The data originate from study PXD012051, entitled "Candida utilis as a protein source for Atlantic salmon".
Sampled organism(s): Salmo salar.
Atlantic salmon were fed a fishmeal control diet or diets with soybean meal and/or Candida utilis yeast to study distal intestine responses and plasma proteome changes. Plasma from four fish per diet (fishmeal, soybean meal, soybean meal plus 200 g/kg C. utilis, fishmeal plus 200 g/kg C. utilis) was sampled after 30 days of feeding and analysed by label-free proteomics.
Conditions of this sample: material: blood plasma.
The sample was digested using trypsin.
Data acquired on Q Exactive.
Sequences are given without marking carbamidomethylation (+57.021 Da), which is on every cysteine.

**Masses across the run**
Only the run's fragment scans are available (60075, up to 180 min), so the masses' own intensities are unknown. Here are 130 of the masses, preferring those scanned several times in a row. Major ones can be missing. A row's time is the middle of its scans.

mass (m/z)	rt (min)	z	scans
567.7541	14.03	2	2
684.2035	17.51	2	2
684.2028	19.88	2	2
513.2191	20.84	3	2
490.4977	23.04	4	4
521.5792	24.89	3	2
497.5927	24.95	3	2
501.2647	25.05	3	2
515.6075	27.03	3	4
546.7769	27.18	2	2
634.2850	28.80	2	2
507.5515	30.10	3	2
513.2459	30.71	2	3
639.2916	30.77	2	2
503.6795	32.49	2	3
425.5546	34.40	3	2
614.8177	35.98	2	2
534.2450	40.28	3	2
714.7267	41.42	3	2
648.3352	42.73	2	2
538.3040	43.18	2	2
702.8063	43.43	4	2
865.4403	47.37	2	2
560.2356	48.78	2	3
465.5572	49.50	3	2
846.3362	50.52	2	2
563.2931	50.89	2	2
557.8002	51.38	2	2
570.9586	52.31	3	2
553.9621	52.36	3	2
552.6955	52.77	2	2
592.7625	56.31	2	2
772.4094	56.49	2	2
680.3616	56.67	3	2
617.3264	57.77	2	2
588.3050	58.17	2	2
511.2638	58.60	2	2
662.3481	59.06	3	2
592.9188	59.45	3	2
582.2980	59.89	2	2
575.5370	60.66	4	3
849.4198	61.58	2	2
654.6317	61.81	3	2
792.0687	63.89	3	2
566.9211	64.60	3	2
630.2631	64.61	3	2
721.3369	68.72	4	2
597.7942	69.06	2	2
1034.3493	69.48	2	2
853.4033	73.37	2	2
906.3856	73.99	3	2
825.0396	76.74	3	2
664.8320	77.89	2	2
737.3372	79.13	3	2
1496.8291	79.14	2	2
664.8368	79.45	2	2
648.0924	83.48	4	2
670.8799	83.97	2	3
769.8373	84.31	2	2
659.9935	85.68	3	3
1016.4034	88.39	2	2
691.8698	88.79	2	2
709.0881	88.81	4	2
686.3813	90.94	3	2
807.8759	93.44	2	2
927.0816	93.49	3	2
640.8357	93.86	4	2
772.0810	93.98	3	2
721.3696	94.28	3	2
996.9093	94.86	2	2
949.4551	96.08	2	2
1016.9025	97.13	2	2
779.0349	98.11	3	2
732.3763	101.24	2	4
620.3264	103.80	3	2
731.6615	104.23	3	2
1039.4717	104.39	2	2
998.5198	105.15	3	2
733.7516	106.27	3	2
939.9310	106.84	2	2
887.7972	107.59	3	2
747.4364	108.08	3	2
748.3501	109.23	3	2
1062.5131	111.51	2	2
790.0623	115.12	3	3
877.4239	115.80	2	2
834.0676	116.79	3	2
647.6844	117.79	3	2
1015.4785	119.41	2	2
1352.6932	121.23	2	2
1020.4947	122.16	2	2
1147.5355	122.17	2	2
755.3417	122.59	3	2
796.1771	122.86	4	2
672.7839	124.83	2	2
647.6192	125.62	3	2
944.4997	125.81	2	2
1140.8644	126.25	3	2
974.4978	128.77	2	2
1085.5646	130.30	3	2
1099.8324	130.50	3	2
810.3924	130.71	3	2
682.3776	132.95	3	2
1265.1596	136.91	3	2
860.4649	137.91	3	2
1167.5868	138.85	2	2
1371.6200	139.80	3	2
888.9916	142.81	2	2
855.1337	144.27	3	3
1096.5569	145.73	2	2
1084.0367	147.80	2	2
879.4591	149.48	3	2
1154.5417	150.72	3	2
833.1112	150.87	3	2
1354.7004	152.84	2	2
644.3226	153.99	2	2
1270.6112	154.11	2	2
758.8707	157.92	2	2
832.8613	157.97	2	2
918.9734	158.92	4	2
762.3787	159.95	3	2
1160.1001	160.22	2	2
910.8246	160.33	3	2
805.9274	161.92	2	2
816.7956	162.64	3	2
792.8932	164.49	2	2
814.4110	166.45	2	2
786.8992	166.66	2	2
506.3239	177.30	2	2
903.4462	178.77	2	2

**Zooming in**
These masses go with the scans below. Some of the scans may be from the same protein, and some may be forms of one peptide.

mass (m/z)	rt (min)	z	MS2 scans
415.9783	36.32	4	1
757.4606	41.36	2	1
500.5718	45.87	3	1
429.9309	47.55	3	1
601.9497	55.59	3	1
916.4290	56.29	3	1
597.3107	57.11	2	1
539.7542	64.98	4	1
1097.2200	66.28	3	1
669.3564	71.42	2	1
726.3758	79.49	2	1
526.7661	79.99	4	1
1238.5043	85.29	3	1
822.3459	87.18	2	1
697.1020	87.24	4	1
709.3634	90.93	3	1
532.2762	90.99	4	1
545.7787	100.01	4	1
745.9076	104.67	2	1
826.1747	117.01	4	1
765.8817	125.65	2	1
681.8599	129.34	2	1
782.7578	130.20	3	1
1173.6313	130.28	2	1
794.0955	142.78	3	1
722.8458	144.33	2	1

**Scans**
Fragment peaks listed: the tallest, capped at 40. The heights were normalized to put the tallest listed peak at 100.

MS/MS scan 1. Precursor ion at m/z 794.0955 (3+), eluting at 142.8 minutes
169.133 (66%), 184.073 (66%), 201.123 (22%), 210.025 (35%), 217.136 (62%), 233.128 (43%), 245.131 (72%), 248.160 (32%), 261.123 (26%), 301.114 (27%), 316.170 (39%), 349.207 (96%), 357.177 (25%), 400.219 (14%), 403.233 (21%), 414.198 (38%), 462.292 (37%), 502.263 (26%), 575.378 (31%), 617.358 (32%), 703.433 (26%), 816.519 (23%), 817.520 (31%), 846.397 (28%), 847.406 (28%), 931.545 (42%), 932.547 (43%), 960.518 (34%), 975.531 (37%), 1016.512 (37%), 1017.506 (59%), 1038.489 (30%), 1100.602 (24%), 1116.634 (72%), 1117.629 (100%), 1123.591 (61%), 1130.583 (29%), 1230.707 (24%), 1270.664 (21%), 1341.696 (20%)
Match: no peptide assigned

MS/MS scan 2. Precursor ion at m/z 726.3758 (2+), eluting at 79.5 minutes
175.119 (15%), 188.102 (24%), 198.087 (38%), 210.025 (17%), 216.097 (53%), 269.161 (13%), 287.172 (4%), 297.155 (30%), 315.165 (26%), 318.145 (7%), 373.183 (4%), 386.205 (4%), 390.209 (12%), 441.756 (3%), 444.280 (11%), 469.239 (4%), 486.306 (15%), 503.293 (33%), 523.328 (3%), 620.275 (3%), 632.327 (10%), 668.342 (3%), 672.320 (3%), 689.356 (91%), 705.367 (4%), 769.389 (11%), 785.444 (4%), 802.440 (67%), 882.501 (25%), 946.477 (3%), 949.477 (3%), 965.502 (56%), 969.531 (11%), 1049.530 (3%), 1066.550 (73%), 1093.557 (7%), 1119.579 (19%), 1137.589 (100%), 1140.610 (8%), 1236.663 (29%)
Match: NTVATYLGEIQSR
P(correct): 0.99
From: Apolipoprotein Eb (apoeb, A0A1S3N6Y0)
Peak identities: 1137.589 is y10, 689.356 is y6, 1066.550 is y9, 802.440 is y7, 965.502 is y8, 216.097 is b2, 198.087 is b2-18, 503.293 is y4, 297.155 is b3-18, 1236.663 is y11, 315.165 is b3, 188.102 is a2, 1119.579 is y10-18, 175.119 is y1, 390.209 is y3, 373.183 is y3-17, 287.172 is a3, 386.205 is b4, 469.239 is b5-18, 1049.530 is y9-17

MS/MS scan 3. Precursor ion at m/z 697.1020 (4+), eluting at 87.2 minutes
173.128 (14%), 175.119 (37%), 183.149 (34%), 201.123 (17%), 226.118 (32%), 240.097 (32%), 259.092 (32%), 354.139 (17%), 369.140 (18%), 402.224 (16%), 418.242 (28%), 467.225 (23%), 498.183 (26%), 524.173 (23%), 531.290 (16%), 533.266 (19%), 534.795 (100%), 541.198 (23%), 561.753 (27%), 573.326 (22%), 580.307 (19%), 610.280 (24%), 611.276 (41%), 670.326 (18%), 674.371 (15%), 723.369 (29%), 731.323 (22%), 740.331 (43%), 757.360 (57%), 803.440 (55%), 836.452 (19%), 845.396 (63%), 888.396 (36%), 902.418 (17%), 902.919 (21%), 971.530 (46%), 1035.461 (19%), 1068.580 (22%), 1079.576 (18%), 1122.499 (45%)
Match: QQEELLLKNPIEEVSFMSHDKDR
P(correct): 0.99
From: C3/C5 convertase (LOC106602980, A0A1S3RH23)
Peak identities: 845.396 is y14^2+, 757.360 is y6, 1122.499 is y9, 740.331 is y12^2+, 175.119 is y1, 888.396 is y7, 240.097 is b2-17, 259.092 is EE internal, 723.369 is b6-18, 418.242 is y3, 561.753 is y9^2+, 498.183 is b4-17, 610.280 is b5-18, 731.323 is y12-18^2+, 902.919 is y15^2+ 13C, 533.266 is y4, 1035.461 is y8, 836.452 is b7-18, 670.326 is y5, 369.140 is b3-17, 1079.576 is b9-17, 902.418 is y15^2+
Likely co-fragmented peptide: SHELISQAQGYLEEGKTEITPLTDK [z=4] - 354.139 is b3, 467.225 is b4, 573.326 is y5, 580.307 is b5, 674.371 is y6

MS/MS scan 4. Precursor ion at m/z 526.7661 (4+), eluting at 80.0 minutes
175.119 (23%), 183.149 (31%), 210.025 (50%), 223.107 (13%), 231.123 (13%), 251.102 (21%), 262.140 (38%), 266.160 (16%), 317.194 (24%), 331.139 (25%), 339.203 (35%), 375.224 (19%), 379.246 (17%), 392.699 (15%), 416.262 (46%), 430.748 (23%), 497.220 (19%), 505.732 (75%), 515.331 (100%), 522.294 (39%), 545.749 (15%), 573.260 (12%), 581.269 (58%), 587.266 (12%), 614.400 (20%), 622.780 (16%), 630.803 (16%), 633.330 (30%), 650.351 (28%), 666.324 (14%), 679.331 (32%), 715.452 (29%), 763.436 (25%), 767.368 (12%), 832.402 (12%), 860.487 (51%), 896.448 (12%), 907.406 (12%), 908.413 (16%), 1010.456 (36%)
Match: KHLGDDTQDYAPLQFLDK
P(correct): 0.99
From: C3/C5 convertase (LOC106602980, A0A1S3RH23)
Peak identities: 505.732 is b9^2+, 860.487 is y7, 522.294 is y4, 262.140 is y2, 1010.456 is b9, 339.203 is PLQ internal, 633.330 is y5-17, 650.351 is y5, 763.436 is y6, 430.748 is y7^2+, 375.224 is y3, 497.220 is b9-17^2+, 379.246 is b3, 266.160 is b2, 622.780 is b11^2+, 666.324 is b6, 767.368 is b7, 587.266 is b10^2+

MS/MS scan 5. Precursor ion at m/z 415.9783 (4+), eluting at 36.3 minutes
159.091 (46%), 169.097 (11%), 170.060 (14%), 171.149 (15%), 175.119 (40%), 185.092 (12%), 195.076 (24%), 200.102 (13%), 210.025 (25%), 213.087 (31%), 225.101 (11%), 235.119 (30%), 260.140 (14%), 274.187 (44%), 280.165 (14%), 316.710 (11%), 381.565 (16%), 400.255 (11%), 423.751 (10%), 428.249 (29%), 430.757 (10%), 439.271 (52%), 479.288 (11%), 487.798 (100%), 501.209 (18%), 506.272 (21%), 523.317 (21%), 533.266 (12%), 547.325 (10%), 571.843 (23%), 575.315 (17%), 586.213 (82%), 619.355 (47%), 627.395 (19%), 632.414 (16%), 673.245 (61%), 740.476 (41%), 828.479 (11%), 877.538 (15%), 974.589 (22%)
Match: SGTWSPAPHIRPVQK
P(correct): 0.90
From: C3/C5 convertase (LOC106602980, A0A1S3RH23)
Peak identities: 487.798 is y8^2+, 439.271 is y7^2+, 159.091 is immonium W, 740.476 is y6, 571.843 is y10^2+, 974.589 is y8, 523.317 is y9^2+, 627.395 is y5, 501.209 is b5-18, 381.565 is y10^3+, 877.538 is y7, 479.288 is y8-17^2+, 430.757 is y7-17^2+

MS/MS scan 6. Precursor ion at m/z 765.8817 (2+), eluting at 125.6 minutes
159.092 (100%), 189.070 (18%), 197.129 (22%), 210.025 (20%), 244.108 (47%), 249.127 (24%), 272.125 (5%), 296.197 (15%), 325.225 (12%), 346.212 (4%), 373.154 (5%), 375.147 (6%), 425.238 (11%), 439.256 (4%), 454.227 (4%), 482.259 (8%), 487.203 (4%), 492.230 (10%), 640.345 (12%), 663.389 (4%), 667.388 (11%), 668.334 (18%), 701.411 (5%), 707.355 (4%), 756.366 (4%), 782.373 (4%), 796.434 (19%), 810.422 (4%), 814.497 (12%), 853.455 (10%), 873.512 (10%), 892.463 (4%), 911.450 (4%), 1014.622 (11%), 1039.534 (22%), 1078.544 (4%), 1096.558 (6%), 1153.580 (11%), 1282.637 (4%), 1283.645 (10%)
Match: GWKPVVEGWWGMV
P(correct): 0.90
Alternatives: GWKPVVEGWGWMV [0.05]
Two adjacent residues could be the other way round.
From: Complement factor H-like (LOC106598656, A0ABM3EHC4)
Peak identities, taking the likeliest candidate: 159.092 is immonium W, 244.108 is b2, 249.127 is y2, 197.129 is PV internal, 1039.534 is b9, 796.434 is b7, 189.070 is GM internal, 296.197 is PVV internal, 325.225 is KPV internal, 425.238 is PVVE internal, 667.388 is b6, 492.230 is y4, 853.455 is b8, 482.259 is PVVEG internal, 375.147 is WGM internal, 1282.637 is b11

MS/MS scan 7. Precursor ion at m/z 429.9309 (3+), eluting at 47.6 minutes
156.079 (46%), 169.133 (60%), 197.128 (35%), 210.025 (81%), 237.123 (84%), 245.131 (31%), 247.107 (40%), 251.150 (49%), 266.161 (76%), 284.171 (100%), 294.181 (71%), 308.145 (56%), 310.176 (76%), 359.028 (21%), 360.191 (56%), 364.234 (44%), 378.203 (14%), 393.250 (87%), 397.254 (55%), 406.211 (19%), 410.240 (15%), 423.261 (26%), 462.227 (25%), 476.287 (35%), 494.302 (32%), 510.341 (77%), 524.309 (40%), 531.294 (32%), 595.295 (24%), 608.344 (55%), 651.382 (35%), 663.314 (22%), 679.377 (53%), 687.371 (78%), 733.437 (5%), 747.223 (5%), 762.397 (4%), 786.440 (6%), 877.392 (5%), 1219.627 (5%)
Match: PPVVTNAVIIHK
P(correct): 0.99
From: Complement factor H-like (LOC106598656, A0ABM3EHC4)
Peak identities: 284.171 is y2, 393.250 is b4, 510.341 is y4, 266.161 is y2-18, 294.181 is b3, 397.254 is y3, 608.344 is b6, 679.377 is b7, 364.234 is IIH internal, 476.287 is b5-18, 651.382 is a7, 494.302 is b5

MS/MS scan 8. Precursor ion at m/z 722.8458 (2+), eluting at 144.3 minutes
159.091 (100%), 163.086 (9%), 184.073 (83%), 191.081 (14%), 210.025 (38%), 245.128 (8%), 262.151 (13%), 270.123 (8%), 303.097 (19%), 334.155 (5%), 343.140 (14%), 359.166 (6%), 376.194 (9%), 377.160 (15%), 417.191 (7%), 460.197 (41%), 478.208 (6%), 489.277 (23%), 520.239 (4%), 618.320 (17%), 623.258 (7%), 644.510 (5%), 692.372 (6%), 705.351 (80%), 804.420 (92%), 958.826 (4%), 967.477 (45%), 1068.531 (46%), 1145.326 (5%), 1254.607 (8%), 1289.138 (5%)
Match: [Carbamyl]-FWTYVSEINSR
P(correct): 0.90
From: Apolipoprotein Eb (apoeb, A0A1S3N6Y0)
Peak identities: 159.091 is immonium W, 804.420 is y7, 705.351 is y6, 1068.531 is y9, 967.477 is y8, 460.197 is b3-18, 489.277 is y4, 618.320 is y5, 377.160 is b2, 191.081 is b1, 262.151 is y2, 163.086 is a1, 376.194 is y3, 1254.607 is y10, 623.258 is b4-18, 359.166 is y3-17, 478.208 is b3

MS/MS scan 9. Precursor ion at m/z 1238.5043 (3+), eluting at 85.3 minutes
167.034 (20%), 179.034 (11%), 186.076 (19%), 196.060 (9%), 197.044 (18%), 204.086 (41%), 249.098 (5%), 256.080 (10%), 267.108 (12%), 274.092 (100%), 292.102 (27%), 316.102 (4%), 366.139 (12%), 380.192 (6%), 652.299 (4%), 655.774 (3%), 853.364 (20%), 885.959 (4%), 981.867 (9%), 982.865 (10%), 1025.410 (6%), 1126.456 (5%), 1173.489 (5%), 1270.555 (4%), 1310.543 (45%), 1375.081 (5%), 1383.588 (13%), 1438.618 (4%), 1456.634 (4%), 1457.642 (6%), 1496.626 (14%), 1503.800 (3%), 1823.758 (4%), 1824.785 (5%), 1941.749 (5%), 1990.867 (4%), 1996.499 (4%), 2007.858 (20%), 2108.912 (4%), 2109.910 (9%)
Match: no peptide assigned

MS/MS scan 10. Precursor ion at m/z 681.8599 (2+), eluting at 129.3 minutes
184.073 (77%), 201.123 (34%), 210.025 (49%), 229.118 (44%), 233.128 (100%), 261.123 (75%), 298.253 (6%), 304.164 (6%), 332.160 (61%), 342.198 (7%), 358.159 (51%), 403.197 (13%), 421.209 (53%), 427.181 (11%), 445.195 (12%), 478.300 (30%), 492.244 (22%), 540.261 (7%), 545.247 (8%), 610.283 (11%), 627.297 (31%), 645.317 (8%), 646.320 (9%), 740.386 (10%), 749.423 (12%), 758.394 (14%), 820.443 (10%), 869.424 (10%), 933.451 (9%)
Match: IDELSSLIAPYAA
P(correct): 0.98
From: Apolipoprotein Eb (apoeb, A0A1S3N6Y0)
Peak identities: 332.160 is APY internal, 421.209 is y4, 358.159 is b3, 229.118 is b2, 201.123 is a2, 627.297 is b6-18, 492.244 is y5, 758.394 is b7, 403.197 is y4-18, 445.195 is DELS internal, 740.386 is b7-18, 645.317 is b6, 540.261 is b5-18

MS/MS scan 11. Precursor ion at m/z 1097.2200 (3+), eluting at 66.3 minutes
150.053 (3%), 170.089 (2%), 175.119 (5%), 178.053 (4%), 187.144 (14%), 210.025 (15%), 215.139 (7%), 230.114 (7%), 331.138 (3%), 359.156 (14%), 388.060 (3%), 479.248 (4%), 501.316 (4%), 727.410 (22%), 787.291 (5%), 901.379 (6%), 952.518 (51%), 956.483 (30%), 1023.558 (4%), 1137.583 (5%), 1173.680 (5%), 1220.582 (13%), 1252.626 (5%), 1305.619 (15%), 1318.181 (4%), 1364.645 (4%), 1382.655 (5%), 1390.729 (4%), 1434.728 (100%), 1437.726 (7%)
Match: unknown

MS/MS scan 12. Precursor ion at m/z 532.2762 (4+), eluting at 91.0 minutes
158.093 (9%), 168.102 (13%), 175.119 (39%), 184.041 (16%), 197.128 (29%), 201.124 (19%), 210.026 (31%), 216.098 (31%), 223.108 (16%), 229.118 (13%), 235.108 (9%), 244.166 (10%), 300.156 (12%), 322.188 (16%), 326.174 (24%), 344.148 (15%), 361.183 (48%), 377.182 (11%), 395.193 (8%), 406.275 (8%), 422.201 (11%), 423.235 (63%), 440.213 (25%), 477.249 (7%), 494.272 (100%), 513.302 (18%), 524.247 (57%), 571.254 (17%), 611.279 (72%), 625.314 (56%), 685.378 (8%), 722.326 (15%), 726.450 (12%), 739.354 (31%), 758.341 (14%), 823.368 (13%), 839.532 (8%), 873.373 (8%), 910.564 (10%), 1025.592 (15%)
Match: KKLEQVLADLDDFSYGER
P(correct): 0.99
From: C3/C5 convertase (LOC106602980, A0A1S3RH23)
Peak identities: 611.279 is y5, 524.247 is y4, 361.183 is y3, 175.119 is y1, 513.302 is b9^2+, 1025.592 is b9, 758.341 is y6, 726.450 is b6, 300.156 is LAD internal, 910.564 is b8, 158.093 is y1-17, 873.373 is y7, 839.532 is b7

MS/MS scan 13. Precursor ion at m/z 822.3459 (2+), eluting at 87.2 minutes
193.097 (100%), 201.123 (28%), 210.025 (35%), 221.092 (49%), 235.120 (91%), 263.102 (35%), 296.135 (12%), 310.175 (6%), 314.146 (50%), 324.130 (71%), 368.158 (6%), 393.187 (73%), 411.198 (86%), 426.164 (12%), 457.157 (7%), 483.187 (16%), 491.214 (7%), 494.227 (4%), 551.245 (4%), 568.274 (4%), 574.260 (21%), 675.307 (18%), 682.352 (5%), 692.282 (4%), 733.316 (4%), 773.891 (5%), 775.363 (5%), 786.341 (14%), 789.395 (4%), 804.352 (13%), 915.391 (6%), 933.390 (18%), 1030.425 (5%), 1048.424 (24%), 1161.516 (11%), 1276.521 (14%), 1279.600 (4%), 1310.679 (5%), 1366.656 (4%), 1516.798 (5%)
Match: GYFDLDEETYPHGT
P(correct): 0.99
From: Complement factor H-like (LOC106598656, A0ABM3EHC4)
Peak identities: 193.097 is a2, 235.120 is PH internal, 411.198 is y4, 393.187 is y4-18, 314.146 is y3, 221.092 is b2, 263.102 is FD internal, 1048.424 is y9, 574.260 is y5, 933.390 is y8, 675.307 is y6, 483.187 is b4, 1276.521 is y11, 786.341 is y7-18, 804.352 is y7, 296.135 is y3-18, 426.164 is YFD internal, 1161.516 is y10, 491.214 is FDLD internal, 915.391 is y8-18, 368.158 is b3

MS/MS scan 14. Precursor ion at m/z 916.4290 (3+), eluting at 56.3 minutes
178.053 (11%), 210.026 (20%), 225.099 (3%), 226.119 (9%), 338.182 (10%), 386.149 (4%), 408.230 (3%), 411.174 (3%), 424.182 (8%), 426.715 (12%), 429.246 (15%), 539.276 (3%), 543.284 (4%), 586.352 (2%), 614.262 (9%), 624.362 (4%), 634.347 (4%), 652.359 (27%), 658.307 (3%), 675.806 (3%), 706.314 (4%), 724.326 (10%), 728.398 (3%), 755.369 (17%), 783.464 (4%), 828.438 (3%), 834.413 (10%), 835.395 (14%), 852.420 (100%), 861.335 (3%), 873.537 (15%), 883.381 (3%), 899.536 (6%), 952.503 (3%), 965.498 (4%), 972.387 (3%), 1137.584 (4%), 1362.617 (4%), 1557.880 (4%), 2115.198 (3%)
Match: KWSHIPQCIDENNCIPPDNPNAK
P(correct): 0.90
From: Complement factor H-like (LOC106598656, A0ABM3EHC4)
Peak identities: 852.420 is y8, 652.359 is b5, 755.369 is y7, 429.246 is y4, 835.395 is y8-17, 426.715 is y8^2+, 834.413 is y8-18, 338.182 is SHI internal, 226.119 is PQ internal, 614.262 is PQCID internal, 424.182 is PPDN internal, 634.347 is b5-18, 543.284 is y5, 965.498 is y9, 624.362 is a5, 386.149 is PQC internal, 225.099 is SH internal, 539.276 is b4, 883.381 is b14-17^2+, 658.307 is y6

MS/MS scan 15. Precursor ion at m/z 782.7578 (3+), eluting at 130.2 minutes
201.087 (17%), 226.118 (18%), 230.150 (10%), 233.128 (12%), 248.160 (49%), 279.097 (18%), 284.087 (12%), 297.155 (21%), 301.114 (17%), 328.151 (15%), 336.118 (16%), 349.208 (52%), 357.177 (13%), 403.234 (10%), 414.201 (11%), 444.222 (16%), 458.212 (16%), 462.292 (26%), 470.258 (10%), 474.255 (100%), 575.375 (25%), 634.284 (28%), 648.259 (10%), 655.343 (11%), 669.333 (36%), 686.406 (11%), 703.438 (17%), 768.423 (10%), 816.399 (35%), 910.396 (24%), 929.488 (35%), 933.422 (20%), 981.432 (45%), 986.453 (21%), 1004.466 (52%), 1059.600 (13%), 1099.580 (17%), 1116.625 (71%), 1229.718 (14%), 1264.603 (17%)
Match: LGPYSQDTAALLGQDLQLLTTK
P(correct): 0.90
From: a variant or close relative of Apolipoprotein Eb (apoeb, A0A1S3N6Y0)
Peak identities: 1116.625 is y10, 349.208 is y3, 1004.466 is b10, 248.160 is y2, 462.292 is y4, 575.375 is y5, 986.453 is b10-18, 933.422 is b9, 301.114 is GQD internal, 703.438 is y6, 1229.718 is y11, 357.177 is QDL internal, 1059.600 is y9, 686.406 is y6-17, 470.258 is DLQL internal, 230.150 is y2-18
Likely co-fragmented peptide: FPQPAQFIYDGVAEFCPETK [z=3] - 474.255 is y4, 634.284 is y5, 669.333 is b6, 816.399 is b7, 910.396 is y7, 929.488 is b8, 981.432 is y8, 1264.603 is b11

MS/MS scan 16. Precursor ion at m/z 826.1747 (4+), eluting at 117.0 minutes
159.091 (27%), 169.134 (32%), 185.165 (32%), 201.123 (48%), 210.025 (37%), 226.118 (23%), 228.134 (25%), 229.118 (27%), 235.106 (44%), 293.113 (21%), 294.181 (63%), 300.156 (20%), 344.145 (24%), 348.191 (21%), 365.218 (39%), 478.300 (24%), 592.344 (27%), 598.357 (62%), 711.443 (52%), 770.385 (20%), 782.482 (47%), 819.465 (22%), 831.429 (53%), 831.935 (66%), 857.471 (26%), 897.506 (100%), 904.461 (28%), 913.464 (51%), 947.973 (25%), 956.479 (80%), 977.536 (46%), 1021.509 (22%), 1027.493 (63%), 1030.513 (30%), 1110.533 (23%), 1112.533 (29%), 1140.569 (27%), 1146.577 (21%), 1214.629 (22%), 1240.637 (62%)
Match: KLEQVLADLDDFSYGERENVGTNLNLAFK selected as M+3
P(correct): 0.85
From: C3/C5 convertase (LOC106602980, A0A1S3RH23)
Peak identities: 897.506 is b8, 956.479 is y17^2+, 831.935 is y15^2+ 13C, 294.181 is y2, 1240.637 is b11, 598.357 is b5, 831.429 is y15^2+, 711.443 is b6, 201.123 is DL-28 internal, 782.482 is b7, 977.536 is y9, 235.106 is FS internal, 365.218 is y3, 904.461 is y16-17^2+, 229.118 is DL internal, 592.344 is y5, 947.973 is y17-17^2+, 228.134 is QV internal, 344.145 is DLD internal, 478.300 is y4, 1021.509 is y18-17^2+, 819.465 is y7, 348.191 is y3-17, 300.156 is LAD internal

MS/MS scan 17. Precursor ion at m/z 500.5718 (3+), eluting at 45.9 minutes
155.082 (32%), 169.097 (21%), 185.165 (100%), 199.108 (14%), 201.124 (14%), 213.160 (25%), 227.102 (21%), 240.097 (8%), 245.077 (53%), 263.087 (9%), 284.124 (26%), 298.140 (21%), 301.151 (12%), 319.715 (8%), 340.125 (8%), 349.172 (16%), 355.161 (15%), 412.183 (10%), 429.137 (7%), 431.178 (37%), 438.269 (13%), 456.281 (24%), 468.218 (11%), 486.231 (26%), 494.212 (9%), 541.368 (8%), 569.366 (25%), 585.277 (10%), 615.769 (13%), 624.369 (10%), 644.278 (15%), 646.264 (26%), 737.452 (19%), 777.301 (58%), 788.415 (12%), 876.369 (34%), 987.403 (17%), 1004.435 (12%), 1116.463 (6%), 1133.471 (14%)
Match: LVGPEQVMCHSDK
P(correct): 0.99
From: Complement factor H-like (LOC106598656, A0ABM3EHC4)
Peak identities: 185.165 is a2, 777.301 is y6, 876.369 is y7, 155.082 is GP internal, 486.231 is y4, 646.264 is y5, 284.124 is GPE internal, 213.160 is b2, 227.102 is PE internal, 987.403 is y8-17, 349.172 is y3, 355.161 is PEQ internal, 644.278 is y11^2+, 1133.471 is y9, 199.108 is PE-28 internal, 615.769 is y10^2+, 1004.435 is y8, 468.218 is y4-18, 412.183 is GPEQ internal, 340.125 is HSD internal, 429.137 is MCH internal

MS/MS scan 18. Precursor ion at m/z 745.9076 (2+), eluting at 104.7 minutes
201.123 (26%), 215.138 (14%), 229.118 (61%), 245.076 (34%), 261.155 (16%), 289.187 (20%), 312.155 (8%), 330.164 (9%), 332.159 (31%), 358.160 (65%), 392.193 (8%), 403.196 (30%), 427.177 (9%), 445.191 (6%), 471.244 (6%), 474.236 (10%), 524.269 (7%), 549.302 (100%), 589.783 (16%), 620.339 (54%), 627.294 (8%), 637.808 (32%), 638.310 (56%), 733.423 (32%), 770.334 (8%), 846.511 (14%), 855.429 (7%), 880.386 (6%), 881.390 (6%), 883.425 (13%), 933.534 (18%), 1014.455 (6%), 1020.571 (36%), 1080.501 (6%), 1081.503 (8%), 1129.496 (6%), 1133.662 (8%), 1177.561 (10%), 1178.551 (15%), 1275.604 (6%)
Compared with scan 10, the neutral mass is about 128.10 Da heavier. Recurring here: scan 10's b2 and b3. Shifted by that mass: that scan's y4 to 549.302 (y5 here), y5 to 620.339 (y6 here).
Match: IDELSSLIAPYAAK
P(correct): 0.99
From: Apolipoprotein Eb (apoeb, A0A1S3N6Y0)
Peak identities: 549.302 is y5, 358.160 is b3, 229.118 is b2, 620.339 is y6, 1020.571 is y10, 245.076 is DE internal, 733.423 is y7, 332.159 is APY internal, 403.196 is APYA internal, 201.123 is a2, 289.187 is y3, 933.534 is y9, 846.511 is y8, 330.164 is a3, 1133.662 is y11, 627.294 is b6-18, 471.244 is b4, 445.191 is DELS internal

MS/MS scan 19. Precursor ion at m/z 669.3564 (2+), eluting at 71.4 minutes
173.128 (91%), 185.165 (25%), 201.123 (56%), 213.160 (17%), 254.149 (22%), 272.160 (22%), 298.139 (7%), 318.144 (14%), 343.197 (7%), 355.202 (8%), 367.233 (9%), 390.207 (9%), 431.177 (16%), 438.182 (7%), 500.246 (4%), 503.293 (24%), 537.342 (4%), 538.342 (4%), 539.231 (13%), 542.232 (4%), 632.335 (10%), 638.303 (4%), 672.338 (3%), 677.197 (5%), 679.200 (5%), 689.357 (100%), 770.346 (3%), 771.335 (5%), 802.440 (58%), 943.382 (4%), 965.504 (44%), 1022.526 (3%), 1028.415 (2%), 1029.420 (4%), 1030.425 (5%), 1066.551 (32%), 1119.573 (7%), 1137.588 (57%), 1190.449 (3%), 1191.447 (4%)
Against scan 2, this peptide measures about 114.04 Da lighter. The peaks in common include scan 2's y3, y4, y6, y7, y8, y9 and y10. Moved by the same mass: that scan's b3 to 201.123 (b2 here), b4 to 272.160 (b3 here).
Match: TVATYLGEIQSR
P(correct): 0.99
From: Apolipoprotein Eb (apoeb, A0A1S3N6Y0)
Peak identities: 689.357 is y6, 173.128 is a2, 802.440 is y7, 1137.588 is y10, 201.123 is b2, 965.504 is y8, 1066.551 is y9, 503.293 is y4, 272.160 is b3, 254.149 is b3-18, 632.335 is y5, 390.207 is y3, 1119.573 is y10-18

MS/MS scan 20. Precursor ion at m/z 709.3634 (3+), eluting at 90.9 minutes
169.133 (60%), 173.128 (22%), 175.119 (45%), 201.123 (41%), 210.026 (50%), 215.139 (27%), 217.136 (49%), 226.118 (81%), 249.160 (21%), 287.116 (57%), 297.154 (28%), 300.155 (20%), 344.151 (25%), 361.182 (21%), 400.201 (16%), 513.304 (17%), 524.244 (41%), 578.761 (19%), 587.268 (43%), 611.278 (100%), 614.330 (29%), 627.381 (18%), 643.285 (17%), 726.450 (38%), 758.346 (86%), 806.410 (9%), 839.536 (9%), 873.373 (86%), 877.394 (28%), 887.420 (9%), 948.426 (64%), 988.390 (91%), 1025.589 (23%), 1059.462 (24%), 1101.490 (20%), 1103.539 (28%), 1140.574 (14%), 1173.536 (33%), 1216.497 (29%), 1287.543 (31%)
The same neutral mass as scan 12, at another charge and at about the same time. Recurring here: scan 12's b9, b9^2+, y1, y3, y4, y5, y6 and y7.
Match: KKLEQVLADLDDFSYGER
P(correct): 0.99
From: C3/C5 convertase (LOC106602980, A0A1S3RH23)
Peak identities: 611.278 is y5, 988.390 is y8, 873.373 is y7, 758.346 is y6, 175.119 is y1, 524.244 is y4, 726.450 is b6, 1287.543 is y11, 1216.497 is y10, 344.151 is y3-17, 1025.589 is b9, 361.182 is y3, 300.155 is LAD internal, 1101.490 is y9, 627.381 is b5, 513.304 is b9^2+, 839.536 is b7

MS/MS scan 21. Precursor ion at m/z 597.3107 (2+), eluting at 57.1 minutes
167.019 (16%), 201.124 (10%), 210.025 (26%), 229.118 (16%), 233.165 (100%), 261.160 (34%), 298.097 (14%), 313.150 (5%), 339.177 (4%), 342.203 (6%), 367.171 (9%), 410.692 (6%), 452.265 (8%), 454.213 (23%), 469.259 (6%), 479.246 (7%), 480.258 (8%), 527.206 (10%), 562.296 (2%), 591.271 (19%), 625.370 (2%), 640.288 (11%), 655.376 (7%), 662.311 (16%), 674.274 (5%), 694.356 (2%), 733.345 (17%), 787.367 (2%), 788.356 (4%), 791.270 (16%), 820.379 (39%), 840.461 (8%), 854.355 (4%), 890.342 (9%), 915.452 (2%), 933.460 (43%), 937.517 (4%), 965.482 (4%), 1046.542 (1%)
Match: FILSAAHCFK
P(correct): 0.99
From: C3/C5 convertase (LOC106602980, A0A1S3RH23)
Peak identities: 233.165 is a2, 933.460 is y8, 820.379 is y7, 261.160 is b2, 454.213 is y3, 591.271 is y4, 733.345 is y6, 662.311 is y5, 298.097 is HC internal, 201.124 is LS internal, 367.171 is y6^2+, 410.692 is y7^2+, 915.452 is y8-18, 1046.542 is y9

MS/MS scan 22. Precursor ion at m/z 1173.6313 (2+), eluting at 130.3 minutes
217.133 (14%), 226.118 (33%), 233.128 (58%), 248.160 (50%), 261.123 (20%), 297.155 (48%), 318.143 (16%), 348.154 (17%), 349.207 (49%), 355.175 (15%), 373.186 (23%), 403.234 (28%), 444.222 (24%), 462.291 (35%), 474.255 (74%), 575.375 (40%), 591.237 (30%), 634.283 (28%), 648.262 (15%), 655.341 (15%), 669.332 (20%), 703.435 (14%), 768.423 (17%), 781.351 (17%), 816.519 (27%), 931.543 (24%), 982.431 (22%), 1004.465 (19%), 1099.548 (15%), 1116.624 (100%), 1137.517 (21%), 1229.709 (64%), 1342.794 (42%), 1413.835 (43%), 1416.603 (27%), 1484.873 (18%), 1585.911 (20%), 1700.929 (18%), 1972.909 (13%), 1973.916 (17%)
Same neutral mass as scan 15, in a different charge state and at about the same time. The peaks in common include that scan's b10, y2, y3, y4, y5, y6, y10 and y11.
Match: LGPYSQDTAALLGQDLQLLTTK
P(correct): 0.99
From: a variant or close relative of Apolipoprotein Eb (apoeb, A0A1S3N6Y0)
Peak identities: 1116.624 is y10, 1229.709 is y11, 233.128 is PY-28 internal, 248.160 is y2, 349.207 is y3, 1413.835 is y13, 1342.794 is y12, 575.375 is y5, 462.291 is y4, 591.237 is PYSQD internal, 816.519 is y7, 931.543 is y8, 1585.911 is y15, 261.123 is PY internal, 1004.465 is b10, 1700.929 is y16, 1484.873 is y14, 348.154 is PYS internal, 318.143 is GPY internal, 1099.548 is b11-18, 703.435 is y6
Likely co-fragmented peptide: FPQPAQFIYDGVAEFCPETK [z=2] - 373.186 is b3, 474.255 is y4, 634.283 is y5, 669.332 is b6, 781.351 is y6, 1137.517 is y10

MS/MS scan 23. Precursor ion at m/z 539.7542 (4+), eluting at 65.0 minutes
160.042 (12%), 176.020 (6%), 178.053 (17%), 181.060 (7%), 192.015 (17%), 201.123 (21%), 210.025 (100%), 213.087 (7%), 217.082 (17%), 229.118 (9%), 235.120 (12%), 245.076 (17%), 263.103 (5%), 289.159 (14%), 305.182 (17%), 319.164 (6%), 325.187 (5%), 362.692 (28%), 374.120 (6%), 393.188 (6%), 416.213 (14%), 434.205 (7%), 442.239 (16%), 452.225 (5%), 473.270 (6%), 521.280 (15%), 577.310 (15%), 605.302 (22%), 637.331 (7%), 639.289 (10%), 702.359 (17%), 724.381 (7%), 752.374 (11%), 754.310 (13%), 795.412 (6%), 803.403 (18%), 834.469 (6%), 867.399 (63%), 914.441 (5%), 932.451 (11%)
Match: LDRGYFDLDEETYPHGTK
P(correct): 0.99
From: Complement factor H-like (LOC106598656, A0ABM3EHC4)
Peak identities: 867.399 is b7, 605.302 is b5, 201.123 is a2, 803.403 is y7, 305.182 is y3, 702.359 is y6, 442.239 is b4, 577.310 is a5, 521.280 is y5-18, 752.374 is b6, 932.451 is y8, 229.118 is b2, 724.381 is a6, 434.205 is b7^2+, 393.188 is PHGT internal, 374.120 is DEE internal, 914.441 is y8-18

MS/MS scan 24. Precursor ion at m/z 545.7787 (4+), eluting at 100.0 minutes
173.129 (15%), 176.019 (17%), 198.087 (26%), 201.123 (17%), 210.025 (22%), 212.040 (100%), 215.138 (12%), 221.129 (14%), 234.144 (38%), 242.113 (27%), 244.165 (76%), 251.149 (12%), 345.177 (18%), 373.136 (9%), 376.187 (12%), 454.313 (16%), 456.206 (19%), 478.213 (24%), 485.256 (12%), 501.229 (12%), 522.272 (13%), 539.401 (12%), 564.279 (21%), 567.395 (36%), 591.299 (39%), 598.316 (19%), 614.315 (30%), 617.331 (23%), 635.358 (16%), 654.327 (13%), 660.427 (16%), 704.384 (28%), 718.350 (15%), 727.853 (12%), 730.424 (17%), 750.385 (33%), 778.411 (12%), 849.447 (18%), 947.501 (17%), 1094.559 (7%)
Match: LKDGAELEETFDKIIDESK
P(correct): 0.90
From: C3/C5 convertase (LOC106602980, A0A1S3RH23)
Peak identities: 591.299 is y5, 234.144 is y2, 614.315 is b6, 704.384 is y6, 478.213 is y4, 598.316 is y10^2+, 345.177 is y3-18, 947.501 is y8, 718.350 is y12-18^2+, 654.327 is y11-17^2+, 373.136 is DGAE internal, 1094.559 is y9

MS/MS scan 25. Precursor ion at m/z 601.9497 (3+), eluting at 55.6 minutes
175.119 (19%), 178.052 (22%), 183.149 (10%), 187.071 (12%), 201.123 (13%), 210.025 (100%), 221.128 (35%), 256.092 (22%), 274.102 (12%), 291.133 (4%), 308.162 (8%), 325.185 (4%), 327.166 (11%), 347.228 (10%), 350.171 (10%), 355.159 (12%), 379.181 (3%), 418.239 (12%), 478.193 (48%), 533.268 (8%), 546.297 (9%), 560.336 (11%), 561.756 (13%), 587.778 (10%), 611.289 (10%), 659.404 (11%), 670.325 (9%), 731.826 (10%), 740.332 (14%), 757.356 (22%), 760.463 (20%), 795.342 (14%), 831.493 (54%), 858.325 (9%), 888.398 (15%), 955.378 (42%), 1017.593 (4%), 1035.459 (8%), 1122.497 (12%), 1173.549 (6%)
Relative to scan 3, this peptide measures about 981.55 Da lighter. Shared peaks include that scan's y4, y5, y6, y7, y8, y9, y9^2+ and y12^2+.
Match: NPIEEVSFMSHDKDR
P(correct): 0.99
From: C3/C5 convertase (LOC106602980, A0A1S3RH23)
Peak identities: 757.356 is y6, 175.119 is y1, 888.398 is y7, 740.332 is y12^2+, 561.756 is y9^2+, 1122.497 is y9, 418.239 is y3, 731.826 is y12-17^2+, 611.289 is y10^2+, 670.325 is y5, 308.162 is b3-17, 533.268 is y4, 1035.459 is y8, 325.185 is b3, 379.181 is y6^2+

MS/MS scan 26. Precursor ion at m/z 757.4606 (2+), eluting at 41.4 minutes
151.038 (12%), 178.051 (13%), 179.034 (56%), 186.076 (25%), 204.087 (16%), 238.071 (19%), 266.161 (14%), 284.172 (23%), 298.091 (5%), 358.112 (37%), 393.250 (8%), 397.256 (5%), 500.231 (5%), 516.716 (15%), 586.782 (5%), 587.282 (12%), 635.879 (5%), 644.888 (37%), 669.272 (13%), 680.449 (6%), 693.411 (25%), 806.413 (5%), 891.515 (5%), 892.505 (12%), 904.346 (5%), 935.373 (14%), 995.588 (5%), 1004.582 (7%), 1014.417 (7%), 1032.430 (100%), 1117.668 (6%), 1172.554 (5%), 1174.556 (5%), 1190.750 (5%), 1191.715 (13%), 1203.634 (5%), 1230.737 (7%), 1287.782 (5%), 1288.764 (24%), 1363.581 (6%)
Match: KPPPVVTN[Deamidated]AVIIHK
P(correct): 0.95
From: Complement factor H-like (LOC106598656, A0ABM3EHC4)
Peak identities: 644.888 is y12^2+, 693.411 is y13^2+, 1288.764 is y12, 284.172 is y2, 266.161 is y2-18, 1191.715 is y11, 393.250 is PPVV internal, 1004.582 is b10, 1230.737 is b12, 680.449 is y6, 1117.668 is b11, 397.256 is y3, 635.879 is y12-18^2+, 995.588 is y9

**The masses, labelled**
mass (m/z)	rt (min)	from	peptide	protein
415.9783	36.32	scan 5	SGTWSPAPHIRPVQK	C3/C5 convertase (A0A1S3RH23)
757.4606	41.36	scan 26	KPPPVVTN[Deamidated]AVIIHK	Complement factor H-like (A0ABM3EHC4)
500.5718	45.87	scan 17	LVGPEQVMCHSDK	Complement factor H-like (A0ABM3EHC4)
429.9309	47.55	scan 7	PPVVTNAVIIHK	Complement factor H-like (A0ABM3EHC4)
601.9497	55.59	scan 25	NPIEEVSFMSHDKDR	C3/C5 convertase (A0A1S3RH23)
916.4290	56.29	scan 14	KWSHIPQCIDENNCIPPDNPNAK	Complement factor H-like (A0ABM3EHC4)
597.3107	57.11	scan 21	FILSAAHCFK	C3/C5 convertase (A0A1S3RH23)
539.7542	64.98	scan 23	LDRGYFDLDEETYPHGTK	Complement factor H-like (A0ABM3EHC4)
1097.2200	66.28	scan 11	no label	-
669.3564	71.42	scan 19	TVATYLGEIQSR	apoeb
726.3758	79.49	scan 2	NTVATYLGEIQSR	apoeb
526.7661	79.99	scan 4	KHLGDDTQDYAPLQFLDK	C3/C5 convertase (A0A1S3RH23)
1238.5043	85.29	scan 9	no label	-
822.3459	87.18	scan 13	GYFDLDEETYPHGT	Complement factor H-like (A0ABM3EHC4)
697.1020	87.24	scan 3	QQEELLLKNPIEEVSFMSHDKDR	C3/C5 convertase (A0A1S3RH23)
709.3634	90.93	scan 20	KKLEQVLADLDDFSYGER	C3/C5 convertase (A0A1S3RH23)
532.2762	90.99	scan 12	KKLEQVLADLDDFSYGER	C3/C5 convertase (A0A1S3RH23)
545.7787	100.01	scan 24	LKDGAELEETFDKIIDESK	C3/C5 convertase (A0A1S3RH23)
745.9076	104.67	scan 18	IDELSSLIAPYAAK	apoeb
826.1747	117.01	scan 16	KLEQVLADLDDFSYGERENVGTNLNLAFK selected as M+3	C3/C5 convertase (A0A1S3RH23)
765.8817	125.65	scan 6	GWKPVVEGWWGMV	Complement factor H-like (A0ABM3EHC4)
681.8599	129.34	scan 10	IDELSSLIAPYAA	apoeb
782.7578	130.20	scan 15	LGPYSQDTAALLGQDLQLLTTK	a variant or close relative of apoeb
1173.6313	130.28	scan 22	LGPYSQDTAALLGQDLQLLTTK	a variant or close relative of apoeb
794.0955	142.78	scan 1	no label	-
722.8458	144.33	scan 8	[Carbamyl]-FWTYVSEINSR	apoeb

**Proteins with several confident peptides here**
- Scans 2, 8, 10, 15, 18, 19 and 22: 6 peptides of Apolipoprotein Eb (apoeb, A0A1S3N6Y0) or of its close relatives.
- Scans 3, 4, 5, 12, 16, 20, 21, 24 and 25: 8 peptides of C3/C5 convertase (LOC106602980, A0A1S3RH23). These scans cover residues 75-89, 325-354, 447-465, 515-524, 612-634 and 755-772 of its 772 residues.
- Scans 6, 7, 13, 14, 17, 23 and 26: 7 peptides of Complement factor H-like (LOC106598656, A0ABM3EHC4). These scans cover residues 41-58, 66-78, 84-106, 160-173 and 1258-1270 of its 1299 residues.